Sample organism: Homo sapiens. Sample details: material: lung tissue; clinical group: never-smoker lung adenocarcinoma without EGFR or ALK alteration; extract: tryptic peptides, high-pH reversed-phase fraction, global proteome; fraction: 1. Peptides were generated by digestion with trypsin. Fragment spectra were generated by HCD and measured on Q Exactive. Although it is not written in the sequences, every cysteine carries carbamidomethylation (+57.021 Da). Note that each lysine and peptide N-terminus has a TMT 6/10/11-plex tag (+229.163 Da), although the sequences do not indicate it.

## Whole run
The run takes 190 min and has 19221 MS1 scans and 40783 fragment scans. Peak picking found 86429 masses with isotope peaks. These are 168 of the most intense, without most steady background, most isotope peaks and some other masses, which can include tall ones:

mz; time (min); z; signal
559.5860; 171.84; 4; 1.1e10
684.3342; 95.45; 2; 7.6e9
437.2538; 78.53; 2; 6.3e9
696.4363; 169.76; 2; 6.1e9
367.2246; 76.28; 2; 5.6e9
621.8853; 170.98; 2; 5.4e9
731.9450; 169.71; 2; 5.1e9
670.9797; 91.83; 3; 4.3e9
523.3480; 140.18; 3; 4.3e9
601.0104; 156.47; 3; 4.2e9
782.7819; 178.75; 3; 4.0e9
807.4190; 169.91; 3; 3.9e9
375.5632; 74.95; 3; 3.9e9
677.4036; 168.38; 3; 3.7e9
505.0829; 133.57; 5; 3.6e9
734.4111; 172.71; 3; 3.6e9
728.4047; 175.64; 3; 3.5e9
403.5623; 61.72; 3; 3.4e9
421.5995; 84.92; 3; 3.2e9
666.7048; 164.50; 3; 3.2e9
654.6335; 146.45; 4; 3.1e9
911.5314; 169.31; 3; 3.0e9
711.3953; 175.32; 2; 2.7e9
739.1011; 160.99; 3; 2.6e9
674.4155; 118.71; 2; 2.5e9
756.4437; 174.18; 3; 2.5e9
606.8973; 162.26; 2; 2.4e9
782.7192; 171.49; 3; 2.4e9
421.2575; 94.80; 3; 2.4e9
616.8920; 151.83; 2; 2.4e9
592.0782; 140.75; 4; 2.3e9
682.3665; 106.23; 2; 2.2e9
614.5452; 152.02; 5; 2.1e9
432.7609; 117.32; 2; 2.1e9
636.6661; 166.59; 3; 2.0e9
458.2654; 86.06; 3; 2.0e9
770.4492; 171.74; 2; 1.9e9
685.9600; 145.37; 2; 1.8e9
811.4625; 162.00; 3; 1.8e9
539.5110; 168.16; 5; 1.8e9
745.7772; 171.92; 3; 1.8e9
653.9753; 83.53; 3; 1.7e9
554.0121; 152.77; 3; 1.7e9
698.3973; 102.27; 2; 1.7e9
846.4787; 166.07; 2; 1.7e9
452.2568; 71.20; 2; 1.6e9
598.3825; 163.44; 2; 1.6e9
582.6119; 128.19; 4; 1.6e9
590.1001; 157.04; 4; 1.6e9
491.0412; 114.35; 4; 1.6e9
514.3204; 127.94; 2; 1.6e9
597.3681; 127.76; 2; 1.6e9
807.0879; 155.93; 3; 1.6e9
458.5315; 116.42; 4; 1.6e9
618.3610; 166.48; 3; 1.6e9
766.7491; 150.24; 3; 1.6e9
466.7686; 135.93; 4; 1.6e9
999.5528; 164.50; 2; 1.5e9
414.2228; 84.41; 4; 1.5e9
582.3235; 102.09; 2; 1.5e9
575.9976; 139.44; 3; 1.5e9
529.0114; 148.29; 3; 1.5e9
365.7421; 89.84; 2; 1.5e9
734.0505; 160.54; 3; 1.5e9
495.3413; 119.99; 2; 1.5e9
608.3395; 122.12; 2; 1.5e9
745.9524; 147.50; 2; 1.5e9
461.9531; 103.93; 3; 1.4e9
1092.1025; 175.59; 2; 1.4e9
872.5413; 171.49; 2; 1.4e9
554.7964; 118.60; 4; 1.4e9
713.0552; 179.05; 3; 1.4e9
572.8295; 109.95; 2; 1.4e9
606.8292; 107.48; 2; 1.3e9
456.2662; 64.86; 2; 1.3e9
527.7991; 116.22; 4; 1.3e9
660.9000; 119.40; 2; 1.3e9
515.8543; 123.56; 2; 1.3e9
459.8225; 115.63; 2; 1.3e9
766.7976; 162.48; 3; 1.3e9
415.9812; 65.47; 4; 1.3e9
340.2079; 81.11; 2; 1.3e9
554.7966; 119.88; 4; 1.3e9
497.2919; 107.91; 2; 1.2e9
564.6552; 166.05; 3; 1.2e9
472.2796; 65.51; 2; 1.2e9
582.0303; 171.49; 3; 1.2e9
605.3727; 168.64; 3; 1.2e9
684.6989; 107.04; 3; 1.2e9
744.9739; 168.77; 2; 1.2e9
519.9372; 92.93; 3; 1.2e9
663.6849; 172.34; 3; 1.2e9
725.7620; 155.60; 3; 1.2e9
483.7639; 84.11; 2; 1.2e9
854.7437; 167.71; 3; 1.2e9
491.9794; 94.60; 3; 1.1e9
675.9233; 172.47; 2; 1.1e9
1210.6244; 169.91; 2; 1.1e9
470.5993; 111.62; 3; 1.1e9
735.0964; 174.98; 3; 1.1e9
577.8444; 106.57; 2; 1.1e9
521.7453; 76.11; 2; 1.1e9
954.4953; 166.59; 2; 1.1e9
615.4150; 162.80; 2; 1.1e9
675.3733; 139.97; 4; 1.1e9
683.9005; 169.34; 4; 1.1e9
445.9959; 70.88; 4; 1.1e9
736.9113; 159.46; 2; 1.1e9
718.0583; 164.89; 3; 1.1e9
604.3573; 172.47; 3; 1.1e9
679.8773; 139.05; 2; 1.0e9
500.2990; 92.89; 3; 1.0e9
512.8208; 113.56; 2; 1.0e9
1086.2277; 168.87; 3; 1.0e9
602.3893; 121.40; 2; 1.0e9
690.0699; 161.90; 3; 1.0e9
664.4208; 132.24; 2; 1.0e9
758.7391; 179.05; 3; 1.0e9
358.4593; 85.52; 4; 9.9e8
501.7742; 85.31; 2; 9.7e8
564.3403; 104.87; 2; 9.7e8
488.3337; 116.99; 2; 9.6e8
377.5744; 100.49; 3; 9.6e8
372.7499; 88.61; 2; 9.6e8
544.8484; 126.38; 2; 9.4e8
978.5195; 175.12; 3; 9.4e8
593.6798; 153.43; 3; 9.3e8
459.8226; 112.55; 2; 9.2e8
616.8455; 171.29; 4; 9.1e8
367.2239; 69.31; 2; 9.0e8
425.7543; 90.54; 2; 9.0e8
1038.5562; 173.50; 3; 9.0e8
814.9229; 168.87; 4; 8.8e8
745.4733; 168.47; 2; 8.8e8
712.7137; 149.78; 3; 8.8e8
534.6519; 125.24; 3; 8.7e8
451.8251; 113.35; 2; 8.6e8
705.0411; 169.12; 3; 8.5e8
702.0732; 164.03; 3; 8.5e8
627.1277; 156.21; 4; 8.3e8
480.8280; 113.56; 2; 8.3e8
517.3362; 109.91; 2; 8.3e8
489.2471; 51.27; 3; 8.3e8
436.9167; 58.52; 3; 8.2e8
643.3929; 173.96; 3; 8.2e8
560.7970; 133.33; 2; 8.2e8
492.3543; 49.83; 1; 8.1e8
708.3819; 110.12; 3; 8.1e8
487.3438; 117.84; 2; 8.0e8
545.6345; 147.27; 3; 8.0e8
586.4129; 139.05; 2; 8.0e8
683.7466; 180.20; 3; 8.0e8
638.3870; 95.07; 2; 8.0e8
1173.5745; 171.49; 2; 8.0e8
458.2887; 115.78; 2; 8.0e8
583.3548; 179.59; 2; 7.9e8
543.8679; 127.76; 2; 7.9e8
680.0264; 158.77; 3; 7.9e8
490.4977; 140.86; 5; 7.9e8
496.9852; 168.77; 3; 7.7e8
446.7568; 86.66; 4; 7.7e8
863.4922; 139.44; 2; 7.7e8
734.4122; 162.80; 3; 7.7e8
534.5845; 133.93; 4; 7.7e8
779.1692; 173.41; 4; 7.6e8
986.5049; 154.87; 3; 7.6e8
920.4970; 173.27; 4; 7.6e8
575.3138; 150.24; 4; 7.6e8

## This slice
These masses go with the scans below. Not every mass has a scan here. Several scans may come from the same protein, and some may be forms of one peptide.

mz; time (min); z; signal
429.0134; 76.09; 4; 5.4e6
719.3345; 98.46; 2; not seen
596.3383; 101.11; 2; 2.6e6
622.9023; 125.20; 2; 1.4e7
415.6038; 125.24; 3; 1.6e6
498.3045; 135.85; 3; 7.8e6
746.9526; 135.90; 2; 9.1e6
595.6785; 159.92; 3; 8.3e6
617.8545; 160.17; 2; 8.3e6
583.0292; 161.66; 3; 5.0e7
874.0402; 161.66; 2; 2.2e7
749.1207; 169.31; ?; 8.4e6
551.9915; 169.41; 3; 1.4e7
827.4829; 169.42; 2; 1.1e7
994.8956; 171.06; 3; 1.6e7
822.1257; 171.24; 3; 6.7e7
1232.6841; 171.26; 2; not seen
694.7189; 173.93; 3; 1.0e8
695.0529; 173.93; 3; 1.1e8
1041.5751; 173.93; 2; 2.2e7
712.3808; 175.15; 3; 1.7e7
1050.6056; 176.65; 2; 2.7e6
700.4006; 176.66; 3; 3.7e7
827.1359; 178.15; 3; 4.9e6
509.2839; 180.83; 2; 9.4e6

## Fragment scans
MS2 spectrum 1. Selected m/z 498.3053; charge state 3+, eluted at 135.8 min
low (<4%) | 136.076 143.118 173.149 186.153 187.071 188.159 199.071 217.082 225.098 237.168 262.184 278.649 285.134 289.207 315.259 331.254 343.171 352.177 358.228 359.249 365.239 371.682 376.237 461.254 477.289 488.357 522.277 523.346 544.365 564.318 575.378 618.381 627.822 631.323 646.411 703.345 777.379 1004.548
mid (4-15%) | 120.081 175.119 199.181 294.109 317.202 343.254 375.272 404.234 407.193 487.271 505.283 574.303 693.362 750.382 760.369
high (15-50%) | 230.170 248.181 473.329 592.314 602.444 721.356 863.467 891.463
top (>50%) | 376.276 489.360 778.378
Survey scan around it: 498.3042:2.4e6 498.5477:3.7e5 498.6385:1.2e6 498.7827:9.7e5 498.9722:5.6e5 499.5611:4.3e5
Ions assigned:
376.276,y1
489.360,y2
602.444,y3
317.202,b1
404.234,b2
505.283,b3
592.314,b4
721.356,b5
778.378,b6
891.463,b7
1004.548,b8
359.249,y1-NH3
487.271,b3-H2O
574.303,b4-H2O
703.345,b5-H2O
760.369,b6-H2O
289.207,a1
376.237,a2
477.289,a3
564.318,a4
693.362,a5
750.382,a6
863.467,a7
187.071,EG internal
199.071,SE-H2O internal
217.082,SE internal
230.170,whole tag
ID: SSTSEGLLLK
Probability: 0.99
Protein: Large ribosomal subunit protein uL1m (MRPL1, Q9BYD6)

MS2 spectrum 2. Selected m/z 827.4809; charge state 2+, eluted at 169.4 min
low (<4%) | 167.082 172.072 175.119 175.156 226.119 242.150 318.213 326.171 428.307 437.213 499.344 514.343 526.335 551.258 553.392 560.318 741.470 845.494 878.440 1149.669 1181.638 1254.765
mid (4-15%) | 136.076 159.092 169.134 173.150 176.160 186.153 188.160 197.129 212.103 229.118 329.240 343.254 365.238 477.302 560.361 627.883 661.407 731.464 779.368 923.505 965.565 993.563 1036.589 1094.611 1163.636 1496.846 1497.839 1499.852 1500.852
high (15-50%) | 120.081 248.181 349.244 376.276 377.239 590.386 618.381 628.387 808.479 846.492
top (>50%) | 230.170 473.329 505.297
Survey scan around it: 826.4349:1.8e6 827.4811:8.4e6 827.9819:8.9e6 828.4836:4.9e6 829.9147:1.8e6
Ions assigned:
376.276,y1
473.329,y2
560.361,y3
661.407,y4
808.479,y5
923.505,y6
1036.589,y7
1149.669,y8
377.239,b1
505.297,b2
618.381,b3
731.464,b4
846.492,b5
993.563,b6
1094.611,b7
1181.638,b8
1163.636,b8-H2O
349.244,a1
477.302,a2
590.386,a3
965.565,a6
229.118,LD internal
242.150,QI internal
120.081,immonium F
230.170,whole tag
ID: FQILDFTSPK
Probability: 0.99
Protein: Large ribosomal subunit protein uL1m (MRPL1, Q9BYD6)

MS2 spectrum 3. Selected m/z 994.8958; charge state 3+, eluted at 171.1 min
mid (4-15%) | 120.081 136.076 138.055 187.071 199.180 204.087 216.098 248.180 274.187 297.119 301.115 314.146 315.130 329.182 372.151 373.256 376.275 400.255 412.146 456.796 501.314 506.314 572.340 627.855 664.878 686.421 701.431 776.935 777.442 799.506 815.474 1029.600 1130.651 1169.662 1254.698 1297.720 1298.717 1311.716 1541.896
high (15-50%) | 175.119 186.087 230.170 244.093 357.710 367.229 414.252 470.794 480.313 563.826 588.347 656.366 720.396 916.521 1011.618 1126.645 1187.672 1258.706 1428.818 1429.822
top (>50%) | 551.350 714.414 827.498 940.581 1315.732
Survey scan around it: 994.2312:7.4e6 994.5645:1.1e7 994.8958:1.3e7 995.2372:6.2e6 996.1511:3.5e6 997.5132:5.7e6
Ions assigned:
175.119,y1
274.187,y2
373.256,y3
501.314,y4
588.347,y5
701.431,y6
815.474,y7
916.521,y8
1029.600,y9
1130.651,y10
1187.672,y11
1258.706,y12
1315.732,y13
1428.818,y14
1541.896,y15
367.229,b1
480.313,b2
551.350,b3
714.414,b4
357.710,b4^2
827.498,b5
414.252,b5^2
940.581,b6
470.794,b6^2
1011.618,b7
506.314,b7^2
1126.645,b8
563.826,b8^2
1254.698,b9
627.855,b9^2
1311.716,b10
656.366,b10^2
720.396,b11^2
776.935,b12^2
1169.662,y11-H2O
1297.720,y13-H2O
1298.717,y13-NH3
686.421,a4
799.506,a5
186.087,QG internal
187.071,AD internal
216.098,TN internal
244.093,DQ internal
301.115,DQG internal
314.146,QGQ internal
315.130,ADQ internal
329.182,LTN internal
372.151,ADQG internal
136.076,immonium Y
230.170,whole tag
777.442,b12^2+i
1429.822,y14+i
ID: HLAYLIADQGQLLGAGTLTNLSQVVR via the M+2 peak
Probability: 0.99
Protein: Small G protein signaling modulator 3 (SGSM3, Q96HU1)

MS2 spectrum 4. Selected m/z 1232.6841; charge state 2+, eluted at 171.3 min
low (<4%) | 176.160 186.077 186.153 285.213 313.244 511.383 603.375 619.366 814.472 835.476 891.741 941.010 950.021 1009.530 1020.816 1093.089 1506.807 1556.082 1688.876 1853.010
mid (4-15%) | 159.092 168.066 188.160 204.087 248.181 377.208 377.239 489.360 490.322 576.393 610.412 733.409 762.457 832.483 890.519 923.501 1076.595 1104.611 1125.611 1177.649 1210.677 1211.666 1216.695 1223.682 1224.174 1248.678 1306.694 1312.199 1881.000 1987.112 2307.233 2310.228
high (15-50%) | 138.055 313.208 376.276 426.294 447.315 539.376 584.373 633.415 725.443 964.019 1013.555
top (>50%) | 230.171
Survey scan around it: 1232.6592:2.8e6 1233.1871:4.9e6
Ions assigned:
376.276,y1
447.315,y2
584.373,y3
814.472,y5
1177.649,y8
1248.678,y9
923.501,y14^2
377.239,b1
490.322,b2
619.366,b3
733.409,b4
832.483,b5
1216.695,b8
1881.000,b14
941.010,b14^2
1009.530,b15^2
1853.010,a14
1223.682,prec-H2O^2
1224.174,prec-NH3^2
230.171,whole tag
ID: FLENVIRDAVTYTEHAK
Probability: 0.99
Protein: Histone H4 (H4C1, P62805)

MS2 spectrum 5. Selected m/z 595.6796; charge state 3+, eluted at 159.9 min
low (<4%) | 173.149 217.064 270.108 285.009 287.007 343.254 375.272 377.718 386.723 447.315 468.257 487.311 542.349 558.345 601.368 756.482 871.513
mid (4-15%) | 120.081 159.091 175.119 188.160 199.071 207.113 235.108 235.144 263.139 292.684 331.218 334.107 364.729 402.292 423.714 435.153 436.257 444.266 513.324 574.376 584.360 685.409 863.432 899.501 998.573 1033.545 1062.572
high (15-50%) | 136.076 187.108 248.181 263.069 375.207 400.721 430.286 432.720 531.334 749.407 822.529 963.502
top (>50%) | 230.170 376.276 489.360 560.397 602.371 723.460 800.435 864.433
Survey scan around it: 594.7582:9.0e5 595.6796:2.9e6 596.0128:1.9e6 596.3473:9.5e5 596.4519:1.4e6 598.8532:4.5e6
Ions assigned:
376.276,y1
489.360,y2
560.397,y3
723.460,y4
822.529,y5
331.218,b1
430.286,b2
531.334,b3
602.371,b4
749.407,b5
864.433,b6
963.502,b7
1062.572,b8
513.324,b3-H2O
584.360,b4-H2O
685.409,b5-CH4SO
800.435,b6-CH4SO
899.501,b7-CH4SO
998.573,b8-CH4SO
402.292,a2
574.376,a4
207.113,YA-CO internal
235.108,YA internal
235.144,VY-CO internal
263.069,M[+15.9949]D internal
263.139,VY internal
334.107,AM[+15.9949]D internal
435.153,TAM[+15.9949]D internal
136.076,immonium Y
230.170,whole tag
ID: TVTAM[+15.9949]DVVYALK
Probability: 0.99
Protein: Histone H4 (H4C1, P62805)

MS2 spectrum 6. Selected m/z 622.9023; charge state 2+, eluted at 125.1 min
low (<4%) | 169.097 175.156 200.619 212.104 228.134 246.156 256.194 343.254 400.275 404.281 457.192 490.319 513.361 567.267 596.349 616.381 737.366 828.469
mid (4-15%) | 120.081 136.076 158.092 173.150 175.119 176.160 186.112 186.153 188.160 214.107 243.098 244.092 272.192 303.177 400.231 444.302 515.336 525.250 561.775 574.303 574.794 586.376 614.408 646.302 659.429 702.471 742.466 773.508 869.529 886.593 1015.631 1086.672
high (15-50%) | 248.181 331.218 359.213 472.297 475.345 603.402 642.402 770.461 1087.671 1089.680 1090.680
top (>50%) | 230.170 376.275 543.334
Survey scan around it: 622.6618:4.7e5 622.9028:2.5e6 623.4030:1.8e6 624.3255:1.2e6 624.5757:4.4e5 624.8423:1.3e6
Ions assigned:
376.275,y1
475.345,y2
603.402,y3
702.471,y4
773.508,y5
886.593,y6
359.213,b1
472.297,b2
543.334,b3
642.402,b4
770.461,b5
869.529,b6
586.376,y3-NH3
331.218,a1
444.302,a2
515.336,a3
614.408,a4
742.466,a5
228.134,VQ internal
230.170,whole tag
ID: ELAVQVK
Probability: 0.99
Protein: ATP-dependent RNA helicase DDX24 (DDX24, Q9GZR7)

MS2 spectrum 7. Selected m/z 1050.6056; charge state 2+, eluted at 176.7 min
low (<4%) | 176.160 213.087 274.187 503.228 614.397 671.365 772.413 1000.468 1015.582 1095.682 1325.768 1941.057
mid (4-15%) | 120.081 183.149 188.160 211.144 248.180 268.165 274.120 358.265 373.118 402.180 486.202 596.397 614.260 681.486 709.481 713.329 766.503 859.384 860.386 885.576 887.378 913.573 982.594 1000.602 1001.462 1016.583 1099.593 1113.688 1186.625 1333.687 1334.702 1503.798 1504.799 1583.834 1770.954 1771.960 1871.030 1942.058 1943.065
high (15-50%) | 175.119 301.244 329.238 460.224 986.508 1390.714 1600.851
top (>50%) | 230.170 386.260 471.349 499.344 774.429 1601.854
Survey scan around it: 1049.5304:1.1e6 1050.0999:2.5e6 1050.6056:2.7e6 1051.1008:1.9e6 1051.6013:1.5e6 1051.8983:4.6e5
Ions assigned:
175.119,y1
274.187,y2
614.397,y5
774.429,y6
986.508,y8
1099.593,y9
1186.625,y10
1333.687,y11
1390.714,y12
1503.798,y13
1600.851,y14
1770.954,y16
329.238,b1
386.260,b2
499.344,b3
596.397,b4
709.481,b5
766.503,b6
913.573,b7
1000.602,b8
1113.688,b9
1325.768,b11
1583.834,y14-NH3
982.594,b8-H2O
1095.682,b9-H2O
301.244,a1
358.265,a2
471.349,a3
681.486,a5
885.576,a7
183.149,LP-CO internal
211.144,LP internal
213.087,PD internal
268.165,GLP internal
274.120,CL internal
373.118,PDC internal
402.180,CLQ internal
486.202,LPDC internal
614.260,PDCLQ internal
713.329,PDCLQV internal
120.081,immonium F
230.170,whole tag
1334.702,y11+i
1504.799,y13+i
1601.854,y14+i
1771.960,y16+i
ID: VGLPIGFSLPDCLQVVR via the M+1 peak
Probability: 0.90
Protein: Ubiquitin-associated protein 1 (UBAP1, Q9NZ09)

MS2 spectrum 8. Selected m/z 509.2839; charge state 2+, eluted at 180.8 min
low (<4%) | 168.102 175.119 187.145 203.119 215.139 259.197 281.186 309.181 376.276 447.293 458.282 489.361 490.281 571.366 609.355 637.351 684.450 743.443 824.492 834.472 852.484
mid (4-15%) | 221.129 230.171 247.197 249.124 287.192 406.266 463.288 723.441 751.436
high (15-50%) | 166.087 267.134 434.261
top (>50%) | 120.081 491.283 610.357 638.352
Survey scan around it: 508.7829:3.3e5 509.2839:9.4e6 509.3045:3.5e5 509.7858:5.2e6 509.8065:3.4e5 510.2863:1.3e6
Ions assigned:
166.087,y1
267.134,y2
287.192,b1
434.261,b2
491.283,b3
638.352,b4
751.436,b5
852.484,b6
249.124,y2-H2O
834.472,b6-H2O
259.197,a1
406.266,a2
463.288,a3
610.357,a4
723.441,a5
824.492,a6
187.145,IT-CO internal
215.139,IT internal
120.081,immonium F
230.171,whole tag
ID: GFGFITF
Probability: 0.99
Protein: RNA-binding protein 3 (RBM3, P98179) (or a close relative)

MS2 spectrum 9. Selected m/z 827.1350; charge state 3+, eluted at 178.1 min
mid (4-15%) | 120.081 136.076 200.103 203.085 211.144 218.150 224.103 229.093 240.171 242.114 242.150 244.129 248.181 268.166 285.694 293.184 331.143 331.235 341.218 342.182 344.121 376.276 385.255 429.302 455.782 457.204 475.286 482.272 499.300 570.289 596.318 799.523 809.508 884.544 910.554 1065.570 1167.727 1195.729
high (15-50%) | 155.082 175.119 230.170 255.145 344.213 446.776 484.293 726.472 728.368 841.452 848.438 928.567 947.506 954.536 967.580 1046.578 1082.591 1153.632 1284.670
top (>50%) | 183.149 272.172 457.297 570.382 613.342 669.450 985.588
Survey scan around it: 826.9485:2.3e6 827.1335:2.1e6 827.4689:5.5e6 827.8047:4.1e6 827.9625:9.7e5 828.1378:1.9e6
Ions assigned:
175.119,y1
272.172,y2
385.255,y3
499.300,y4
613.342,y5
728.368,y6
841.452,y7
954.536,y8
1082.591,y9
1153.632,y10
1284.670,y11
344.213,b1
457.297,b2
570.382,b3
669.450,b4
726.472,b5
928.567,b7
985.588,b8
1195.729,b10
255.145,y2-NH3
482.272,y4-NH3
596.318,y5-NH3
1065.570,y9-NH3
809.508,b6-H2O
910.554,b7-H2O
967.580,b8-H2O
429.302,a2
1167.727,a10
155.082,GP internal
183.149,PI-CO internal
200.103,AQ internal
203.085,MA internal
211.144,PI internal
229.093,NN internal
242.150,QL internal
268.166,GPI internal
331.143,MAQ internal
344.121,DNN internal
457.204,LDNN internal
230.170,whole tag
ID: NILVGTTGPIMAQLLDNNLPR
Probability: 0.99
Protein: Ubiquitin-associated protein 1 (UBAP1, Q9NZ09)

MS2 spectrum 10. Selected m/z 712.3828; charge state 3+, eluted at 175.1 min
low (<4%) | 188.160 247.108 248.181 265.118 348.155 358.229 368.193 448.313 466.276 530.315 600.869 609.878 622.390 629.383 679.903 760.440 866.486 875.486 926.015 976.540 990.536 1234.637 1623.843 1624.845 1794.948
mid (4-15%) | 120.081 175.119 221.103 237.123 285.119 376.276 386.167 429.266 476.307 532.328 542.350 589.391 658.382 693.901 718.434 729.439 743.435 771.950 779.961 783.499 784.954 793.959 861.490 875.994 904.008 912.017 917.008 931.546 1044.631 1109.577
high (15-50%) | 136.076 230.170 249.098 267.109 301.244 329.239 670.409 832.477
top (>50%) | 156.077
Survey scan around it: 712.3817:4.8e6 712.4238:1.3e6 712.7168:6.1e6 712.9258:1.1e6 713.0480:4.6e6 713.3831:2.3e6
Ions assigned:
156.077,y1
285.119,y2
386.167,y3
329.239,b1
476.307,b2
589.391,b3
718.434,b4
832.477,b5
931.546,b6
1044.631,b7
600.869,b8^2
658.382,b9^2
693.901,b10^2
743.435,b11^2
793.959,b12^2
875.486,b13^2
926.015,b14^2
990.536,b15^2
267.109,y2-H2O
784.954,b12-H2O^2
866.486,b13-H2O^2
917.008,b14-H2O^2
301.244,a1
448.313,a2
237.123,TY-CO internal
247.108,TY-H2O internal
265.118,TY internal
120.081,immonium F
136.076,immonium Y
230.170,whole tag
875.994,b13^2+i
ID: VFLENVIRDAVTYTEH
Probability: 0.99
Protein: Histone H4 (H4C1, P62805)

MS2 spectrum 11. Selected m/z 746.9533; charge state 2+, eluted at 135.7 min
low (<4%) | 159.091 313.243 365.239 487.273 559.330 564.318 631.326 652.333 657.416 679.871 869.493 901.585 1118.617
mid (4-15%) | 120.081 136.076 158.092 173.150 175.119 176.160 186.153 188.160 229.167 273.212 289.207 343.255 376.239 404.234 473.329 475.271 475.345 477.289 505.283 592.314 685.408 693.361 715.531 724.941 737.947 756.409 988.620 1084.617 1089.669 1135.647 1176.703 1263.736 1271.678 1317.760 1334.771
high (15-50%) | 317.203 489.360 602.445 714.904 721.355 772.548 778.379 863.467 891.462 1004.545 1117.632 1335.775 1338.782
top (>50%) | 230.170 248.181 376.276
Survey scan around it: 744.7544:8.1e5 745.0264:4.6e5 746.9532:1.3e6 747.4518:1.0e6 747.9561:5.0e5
The same neutral mass as scan 1, at another charge and at about the same time. Shared peaks include scan 1's b4, b5, b6, b7, b8, y1, y2 and y3.
Ions assigned:
376.276,y1
489.360,y2
602.445,y3
715.531,y4
772.548,y5
901.585,y6
988.620,y7
1089.669,y8
1176.703,y9
317.203,b1
404.234,b2
505.283,b3
592.314,b4
721.355,b5
778.379,b6
891.462,b7
1004.545,b8
1117.632,b9
487.273,b3-H2O
289.207,a1
376.239,a2
477.289,a3
564.318,a4
693.361,a5
863.467,a7
737.947,prec-H2O^2
230.170,whole tag
ID: SSTSEGLLLK
Probability: 0.99
Protein: Large ribosomal subunit protein uL1m (MRPL1, Q9BYD6)

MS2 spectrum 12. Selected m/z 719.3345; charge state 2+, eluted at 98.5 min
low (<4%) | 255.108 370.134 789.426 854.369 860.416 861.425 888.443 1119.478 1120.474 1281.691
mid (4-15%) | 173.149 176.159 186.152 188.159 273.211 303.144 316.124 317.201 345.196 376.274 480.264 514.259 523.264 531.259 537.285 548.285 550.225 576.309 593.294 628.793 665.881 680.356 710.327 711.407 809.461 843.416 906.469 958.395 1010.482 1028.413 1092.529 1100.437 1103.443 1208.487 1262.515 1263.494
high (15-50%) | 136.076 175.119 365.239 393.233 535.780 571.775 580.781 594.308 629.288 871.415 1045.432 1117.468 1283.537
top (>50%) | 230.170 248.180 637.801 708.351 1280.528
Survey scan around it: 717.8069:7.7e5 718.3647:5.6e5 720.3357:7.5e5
Ions assigned:
958.395,y8
1045.432,y9
393.233,b1
480.264,b2
537.285,b3
594.308,b4
708.351,b5
871.415,b6
514.259,b7^2
571.775,b8^2
628.793,b9^2
550.225,y4-NH3
1028.413,y9-NH3
1010.482,b7-NH3
365.239,a1
680.356,a5
843.416,a6
710.327,prec-H2O^2
316.124,SGGN internal
136.076,immonium Y
230.170,whole tag
ID: YSGGNYRDNY
Probability: 0.99
Protein: RNA-binding protein 3 (RBM3, P98179)

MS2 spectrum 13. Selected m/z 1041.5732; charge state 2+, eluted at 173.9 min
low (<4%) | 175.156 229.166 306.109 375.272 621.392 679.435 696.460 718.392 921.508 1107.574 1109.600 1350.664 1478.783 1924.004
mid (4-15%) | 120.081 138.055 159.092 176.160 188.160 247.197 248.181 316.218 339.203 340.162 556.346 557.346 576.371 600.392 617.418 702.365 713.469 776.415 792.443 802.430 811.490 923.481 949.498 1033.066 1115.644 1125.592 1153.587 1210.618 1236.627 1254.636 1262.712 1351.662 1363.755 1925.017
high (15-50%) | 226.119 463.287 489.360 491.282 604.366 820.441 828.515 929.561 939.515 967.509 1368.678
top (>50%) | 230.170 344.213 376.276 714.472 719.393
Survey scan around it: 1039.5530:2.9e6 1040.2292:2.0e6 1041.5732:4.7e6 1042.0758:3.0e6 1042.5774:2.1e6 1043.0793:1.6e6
Ions assigned:
376.276,y1
489.360,y2
617.418,y3
714.472,y4
828.515,y5
929.561,y6
1115.644,y7
1262.712,y8
1363.755,y9
1478.783,y10
344.213,b1
491.282,b2
604.366,b3
719.393,b4
820.441,b5
967.509,b6
1153.587,b7
1254.636,b8
1368.678,b9
600.392,y3-NH3
696.460,y4-H2O
811.490,y5-NH3
702.365,b4-NH3
802.430,b5-H2O
949.498,b6-H2O
1236.627,b8-H2O
1350.664,b9-H2O
1351.662,b9-NH3
316.218,a1
463.287,a2
576.371,a3
792.443,a5
939.515,a6
1125.592,a7
1033.066,prec-NH3^2
226.119,PQ internal
339.203,PQI internal
340.162,NPQ internal
120.081,immonium F
159.092,immonium W
230.170,whole tag
ID: NFLDTFWTNPQIK
Probability: 0.99
Protein: Calpain-9 (CAPN9, O14815)

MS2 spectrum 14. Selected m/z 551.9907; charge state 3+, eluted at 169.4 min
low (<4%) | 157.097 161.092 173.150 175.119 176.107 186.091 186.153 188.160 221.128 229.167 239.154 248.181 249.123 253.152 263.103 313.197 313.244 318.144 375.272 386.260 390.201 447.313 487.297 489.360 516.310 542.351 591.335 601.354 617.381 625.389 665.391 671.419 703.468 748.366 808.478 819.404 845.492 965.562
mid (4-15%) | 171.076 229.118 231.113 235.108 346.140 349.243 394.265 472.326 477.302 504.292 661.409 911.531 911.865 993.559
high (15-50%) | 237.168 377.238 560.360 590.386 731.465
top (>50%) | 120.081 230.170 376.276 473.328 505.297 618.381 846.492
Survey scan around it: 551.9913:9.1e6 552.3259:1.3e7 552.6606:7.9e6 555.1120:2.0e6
The same neutral mass as scan 2, at another charge and at about the same time. The peaks in common include that scan's b4, b5, b6, y1, y2, y3, y4 and y5.
Ions assigned:
376.276,y1
473.328,y2
237.168,y2^2
560.360,y3
661.409,y4
808.478,y5
377.238,b1
505.297,b2
618.381,b3
731.465,b4
846.492,b5
993.559,b6
542.351,y3-H2O
601.354,b3-NH3
349.243,a1
477.302,a2
590.386,a3
703.468,a4
965.562,a6
221.128,FT-CO internal
229.118,LD internal
231.113,FT-H2O internal
235.108,DF-CO internal
249.123,FT internal
263.103,DF internal
120.081,immonium F
230.170,whole tag
ID: FQILDFTSPK
Probability: 0.99
Protein: Large ribosomal subunit protein uL1m (MRPL1, Q9BYD6)

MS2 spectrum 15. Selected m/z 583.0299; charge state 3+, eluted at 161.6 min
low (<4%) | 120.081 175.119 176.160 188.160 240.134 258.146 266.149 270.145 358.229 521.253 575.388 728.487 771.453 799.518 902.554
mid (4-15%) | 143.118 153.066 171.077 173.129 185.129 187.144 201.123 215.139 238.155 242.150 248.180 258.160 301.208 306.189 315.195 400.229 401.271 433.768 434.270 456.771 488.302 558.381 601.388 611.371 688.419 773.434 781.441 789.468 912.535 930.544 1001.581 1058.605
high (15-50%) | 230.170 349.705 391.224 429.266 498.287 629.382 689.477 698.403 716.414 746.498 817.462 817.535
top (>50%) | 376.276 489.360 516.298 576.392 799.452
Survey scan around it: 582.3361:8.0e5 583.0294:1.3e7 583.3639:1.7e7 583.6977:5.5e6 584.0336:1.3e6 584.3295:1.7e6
Ions assigned:
376.276,y1
489.360,y2
576.392,y3
689.477,y4
746.498,y5
817.535,y6
301.208,b1
358.229,b2
429.266,b3
516.298,b4
629.382,b5
716.414,b6
817.462,b7
930.544,b8
1001.581,b9
1058.605,b10
558.381,y3-H2O
728.487,y5-H2O
799.518,y6-H2O
498.287,b4-H2O
611.371,b5-H2O
698.403,b6-H2O
799.452,b7-H2O
912.535,b8-H2O
401.271,a3
488.302,a4
601.388,a5
688.419,a6
789.468,a7
902.554,a8
173.129,SI-CO internal
185.129,LA internal
187.144,TL-CO internal
201.123,SI internal
215.139,TL internal
240.134,GLS-H2O internal
242.150,LAG internal
258.146,GLS internal
230.170,whole tag
ID: AGASISTLAGLSLK
Probability: 0.99
Protein: Dynactin subunit 4 (DCTN4, Q9UJW0)

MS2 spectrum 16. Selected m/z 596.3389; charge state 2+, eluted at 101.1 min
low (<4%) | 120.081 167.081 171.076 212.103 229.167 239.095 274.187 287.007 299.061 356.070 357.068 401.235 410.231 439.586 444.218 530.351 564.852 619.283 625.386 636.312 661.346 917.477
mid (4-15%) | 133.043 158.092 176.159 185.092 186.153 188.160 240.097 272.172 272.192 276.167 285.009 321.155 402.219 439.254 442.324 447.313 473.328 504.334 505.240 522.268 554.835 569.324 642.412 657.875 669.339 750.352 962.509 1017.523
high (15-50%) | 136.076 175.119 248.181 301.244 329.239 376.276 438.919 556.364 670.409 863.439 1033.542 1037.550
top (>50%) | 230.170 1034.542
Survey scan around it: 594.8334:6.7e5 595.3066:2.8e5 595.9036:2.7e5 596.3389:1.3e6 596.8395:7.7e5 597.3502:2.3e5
Ions assigned:
175.119,y1
522.268,y4
636.312,y5
750.352,y6
863.439,y7
329.239,b1
442.324,b2
556.364,b3
670.409,b4
158.092,y1-NH3
321.155,y2-NH3
505.240,y4-NH3
619.283,y5-NH3
301.244,a1
642.412,a4
136.076,immonium Y
230.170,whole tag
ID: VINNPSYR
Probability: 0.99
Protein: 2-hydroxyacylsphingosine 1-beta-galactosyltransferase (UGT8, Q16880)

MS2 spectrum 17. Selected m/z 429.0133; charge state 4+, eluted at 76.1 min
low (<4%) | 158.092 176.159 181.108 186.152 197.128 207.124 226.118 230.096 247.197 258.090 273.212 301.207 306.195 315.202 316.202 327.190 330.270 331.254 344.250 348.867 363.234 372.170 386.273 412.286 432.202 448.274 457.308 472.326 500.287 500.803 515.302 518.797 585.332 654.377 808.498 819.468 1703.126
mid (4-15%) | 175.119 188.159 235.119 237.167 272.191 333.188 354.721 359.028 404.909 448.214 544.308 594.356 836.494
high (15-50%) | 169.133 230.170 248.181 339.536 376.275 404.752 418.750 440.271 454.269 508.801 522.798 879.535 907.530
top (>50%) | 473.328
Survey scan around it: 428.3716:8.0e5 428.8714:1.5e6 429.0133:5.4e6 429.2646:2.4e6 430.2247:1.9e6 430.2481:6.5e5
Ions assigned:
376.275,y1
473.328,y2
237.167,y2^2
386.273,b1
457.308,b2
306.195,b4^2
354.721,b5^2
836.494,b6
418.750,b6^2
907.530,b7
454.269,b7^2
522.798,b8^2
348.867,b8^3
594.356,b4-NH3
819.468,b6-NH3
808.498,a6
879.535,a7
169.133,PV-CO internal
197.128,PV internal
207.124,HP-CO internal
226.118,PQ internal
235.119,HP internal
230.170,whole tag
ID: RAPGPQAHPVPK
Probability: 0.99
Protein: Calpain-9 (CAPN9, O14815)

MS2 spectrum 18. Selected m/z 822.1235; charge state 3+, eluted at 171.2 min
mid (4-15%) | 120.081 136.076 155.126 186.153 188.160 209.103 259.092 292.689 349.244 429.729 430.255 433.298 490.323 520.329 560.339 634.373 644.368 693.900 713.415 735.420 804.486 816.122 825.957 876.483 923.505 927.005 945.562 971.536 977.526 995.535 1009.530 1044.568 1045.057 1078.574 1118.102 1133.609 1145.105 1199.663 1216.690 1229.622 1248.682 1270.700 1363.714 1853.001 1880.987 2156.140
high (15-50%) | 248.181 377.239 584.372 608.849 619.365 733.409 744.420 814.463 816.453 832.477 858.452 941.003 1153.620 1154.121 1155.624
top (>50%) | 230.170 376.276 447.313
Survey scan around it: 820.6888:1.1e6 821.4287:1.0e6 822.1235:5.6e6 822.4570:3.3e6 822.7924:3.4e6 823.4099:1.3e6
The same neutral mass as scan 4, in a different charge state and at about the same time. Recurring here: that scan's b14^2, b15^2, y1, y2, y3, y5, y9 and y14^2.
Ions assigned:
376.276,y1
447.313,y2
584.372,y3
292.689,y3^2
713.415,y4
814.463,y5
977.526,y6
1078.574,y7
1248.682,y9
1363.714,y10
923.505,y14^2
1044.568,y16^2
377.239,b1
490.323,b2
619.365,b3
733.409,b4
832.477,b5
945.562,b6
1216.690,b8
608.849,b8^2
644.368,b9^2
693.900,b10^2
744.420,b11^2
825.957,b12^2
876.483,b13^2
1880.987,b14
941.003,b14^2
1009.530,b15^2
1045.057,b16^2
1199.663,b8-NH3
1270.700,b9-NH3
735.420,b11-H2O^2
349.244,a1
804.486,a5
1853.001,a14
816.122,prec-H2O^3
816.453,prec-NH3^3
209.103,HA internal
120.081,immonium F
136.076,immonium Y
230.170,whole tag
ID: FLENVIRDAVTYTEHAK
Probability: 0.99
Protein: Histone H4 (H4C1, P62805)

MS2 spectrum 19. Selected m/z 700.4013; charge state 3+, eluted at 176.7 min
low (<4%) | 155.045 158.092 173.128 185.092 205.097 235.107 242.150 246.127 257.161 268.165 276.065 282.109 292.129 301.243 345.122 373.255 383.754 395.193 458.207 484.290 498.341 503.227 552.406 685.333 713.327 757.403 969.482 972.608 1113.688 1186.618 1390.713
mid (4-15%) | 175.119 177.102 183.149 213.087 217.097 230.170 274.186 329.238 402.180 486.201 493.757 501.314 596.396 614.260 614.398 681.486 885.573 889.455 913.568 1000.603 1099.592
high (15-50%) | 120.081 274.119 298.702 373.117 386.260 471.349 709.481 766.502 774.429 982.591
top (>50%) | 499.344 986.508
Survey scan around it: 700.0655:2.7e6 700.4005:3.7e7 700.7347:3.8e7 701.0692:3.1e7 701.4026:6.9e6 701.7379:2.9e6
Ions assigned:
175.119,y1
274.186,y2
373.255,y3
501.314,y4
614.398,y5
774.429,y6
889.455,y7
986.508,y8
493.757,y8^2
1099.592,y9
1186.618,y10
1390.713,y12
329.238,b1
386.260,b2
499.344,b3
596.396,b4
709.481,b5
766.502,b6
913.568,b7
1000.603,b8
1113.688,b9
158.092,y1-NH3
257.161,y2-NH3
484.290,y4-NH3
757.403,y6-NH3
969.482,y8-NH3
982.591,b8-H2O
301.243,a1
471.349,a3
681.486,a5
885.573,a7
972.608,a8
177.102,GF-CO internal
185.092,PD-CO internal
205.097,GF internal
213.087,PD internal
217.097,FS-H2O internal
235.107,FS internal
242.150,LQ internal
268.165,GLP internal
274.119,GFS-H2O internal
276.065,DC internal
292.129,GFS internal
373.117,PDC internal
402.180,CLQ internal
486.201,LPDC internal
614.260,PDCLQ internal
713.327,PDCLQV internal
120.081,immonium F
230.170,whole tag
ID: VGLPIGFSLPDCLQVVR
Probability: 0.99
Protein: Ubiquitin-associated protein 1 (UBAP1, Q9NZ09)

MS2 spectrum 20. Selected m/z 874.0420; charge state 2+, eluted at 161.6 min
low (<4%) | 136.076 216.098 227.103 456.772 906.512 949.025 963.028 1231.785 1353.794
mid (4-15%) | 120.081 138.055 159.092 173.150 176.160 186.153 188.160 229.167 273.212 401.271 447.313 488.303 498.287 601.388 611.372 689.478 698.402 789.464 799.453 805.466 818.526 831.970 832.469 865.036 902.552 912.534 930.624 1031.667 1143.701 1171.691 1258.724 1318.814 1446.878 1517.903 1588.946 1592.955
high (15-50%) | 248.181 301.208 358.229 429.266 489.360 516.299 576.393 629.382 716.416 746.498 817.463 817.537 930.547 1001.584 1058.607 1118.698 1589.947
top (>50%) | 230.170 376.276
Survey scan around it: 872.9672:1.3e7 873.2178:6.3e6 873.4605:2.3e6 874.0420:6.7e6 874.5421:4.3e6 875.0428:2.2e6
Same neutral mass as scan 15, in a different charge state and at about the same time. Shared peaks include that scan's b9, b10, y1, y2, y3, y4, y5 and y6.
Ions assigned:
376.276,y1
489.360,y2
576.393,y3
689.478,y4
746.498,y5
817.537,y6
930.624,y7
1031.667,y8
1118.698,y9
1231.785,y10
1318.814,y11
1446.878,y13
301.208,b1
358.229,b2
429.266,b3
516.299,b4
629.382,b5
716.416,b6
817.463,b7
930.547,b8
1001.584,b9
1058.607,b10
1171.691,b11
1258.724,b12
498.287,b4-H2O
611.372,b5-H2O
698.402,b6-H2O
799.453,b7-H2O
912.534,b8-H2O
1353.794,b13-H2O
273.212,a1
401.271,a3
488.303,a4
601.388,a5
789.464,a7
902.552,a8
1143.701,a11
865.036,prec-H2O^2
216.098,GAS internal
230.170,whole tag
ID: AGASISTLAGLSLK
Probability: 0.99
Protein: Dynactin subunit 4 (DCTN4, Q9UJW0)

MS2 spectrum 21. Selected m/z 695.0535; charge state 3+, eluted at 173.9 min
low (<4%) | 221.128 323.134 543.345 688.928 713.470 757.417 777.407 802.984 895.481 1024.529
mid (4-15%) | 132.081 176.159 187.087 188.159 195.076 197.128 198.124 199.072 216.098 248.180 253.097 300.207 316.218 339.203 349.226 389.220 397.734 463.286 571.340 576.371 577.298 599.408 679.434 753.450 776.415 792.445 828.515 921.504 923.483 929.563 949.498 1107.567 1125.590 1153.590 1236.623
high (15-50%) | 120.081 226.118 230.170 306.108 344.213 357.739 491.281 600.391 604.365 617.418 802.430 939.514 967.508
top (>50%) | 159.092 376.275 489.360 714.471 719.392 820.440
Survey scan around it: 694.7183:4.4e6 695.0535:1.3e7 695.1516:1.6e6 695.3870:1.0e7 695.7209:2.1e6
Ions assigned:
376.275,y1
489.360,y2
617.418,y3
714.471,y4
357.739,y4^2
828.515,y5
929.563,y6
344.213,b1
491.281,b2
604.365,b3
719.392,b4
820.440,b5
967.508,b6
1153.590,b7
599.408,y3-H2O
600.391,y3-NH3
349.226,y4-NH3^2
802.430,b5-H2O
949.498,b6-H2O
1236.623,b8-H2O
316.218,a1
463.286,a2
576.371,a3
792.445,a5
939.514,a6
1125.590,a7
198.124,PQ-CO internal
216.098,TN internal
226.118,PQ internal
339.203,PQI internal
120.081,immonium F
159.092,immonium W
230.170,whole tag
ID: NFLDTFWTNPQIK via the M+1 peak
Probability: 0.99
Protein: Calpain-9 (CAPN9, O14815)

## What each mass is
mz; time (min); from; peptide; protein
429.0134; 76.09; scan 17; RAPGPQAHPVPK; CAPN9
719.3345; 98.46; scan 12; YSGGNYRDNY; RBM3
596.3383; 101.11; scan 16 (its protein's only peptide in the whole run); VINNPSYR; UGT8 (rests on one peptide)
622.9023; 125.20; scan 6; ELAVQVK; DDX24
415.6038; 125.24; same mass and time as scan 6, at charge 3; ELAVQVK; DDX24
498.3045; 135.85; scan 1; SSTSEGLLLK; MRPL1
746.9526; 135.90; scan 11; SSTSEGLLLK; MRPL1
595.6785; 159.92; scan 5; TVTAM[+15.9949]DVVYALK; H4C1
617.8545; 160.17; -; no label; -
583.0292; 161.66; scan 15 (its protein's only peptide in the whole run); AGASISTLAGLSLK; DCTN4 (rests on one peptide)
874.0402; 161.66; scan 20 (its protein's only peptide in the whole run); AGASISTLAGLSLK; DCTN4 (rests on one peptide)
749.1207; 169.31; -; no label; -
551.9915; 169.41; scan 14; FQILDFTSPK; MRPL1
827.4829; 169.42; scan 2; FQILDFTSPK; MRPL1
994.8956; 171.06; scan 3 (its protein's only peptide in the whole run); HLAYLIADQGQLLGAGTLTNLSQVVR via the M+2 peak; SGSM3 (rests on one peptide)
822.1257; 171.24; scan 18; FLENVIRDAVTYTEHAK; H4C1
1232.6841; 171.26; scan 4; FLENVIRDAVTYTEHAK; H4C1
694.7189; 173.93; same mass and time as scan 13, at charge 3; NFLDTFWTNPQIK; CAPN9
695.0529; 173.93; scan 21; NFLDTFWTNPQIK via the M+1 peak; CAPN9
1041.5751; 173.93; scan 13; NFLDTFWTNPQIK; CAPN9
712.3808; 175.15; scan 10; VFLENVIRDAVTYTEH; H4C1
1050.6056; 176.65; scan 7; VGLPIGFSLPDCLQVVR via the M+1 peak; UBAP1
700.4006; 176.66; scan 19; VGLPIGFSLPDCLQVVR; UBAP1
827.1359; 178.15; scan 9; NILVGTTGPIMAQLLDNNLPR; UBAP1
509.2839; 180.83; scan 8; GFGFITF; RBM3 (or a close relative)

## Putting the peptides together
- Scans 1, 2, 11 and 14: 2 peptides of Large ribosomal subunit protein uL1m (MRPL1, Q9BYD6). These scans cover residues 109-118 and 297-306 of its 325 residues.
- Scans 4, 5, 10 and 18: 3 peptides of Histone H4 (H4C1, P62805). These scans cover residues 61-78 and 81-92 of its 103 residues.
- Scans 7, 9 and 19: 2 peptides of Ubiquitin-associated protein 1 (UBAP1, Q9NZ09). These scans cover residues 34-50 and 182-202 of its 502 residues.
- Scans 8 and 12: 2 peptides of RNA-binding protein 3 (RBM3, P98179). These scans cover residues 48-54 and 146-155 of its 157 residues. 1 of the peptides could also come from a close relative.
- Scans 13, 17 and 21: 2 peptides of Calpain-9 (CAPN9, O14815). These scans cover residues 6-17 and 369-381 of its 690 residues.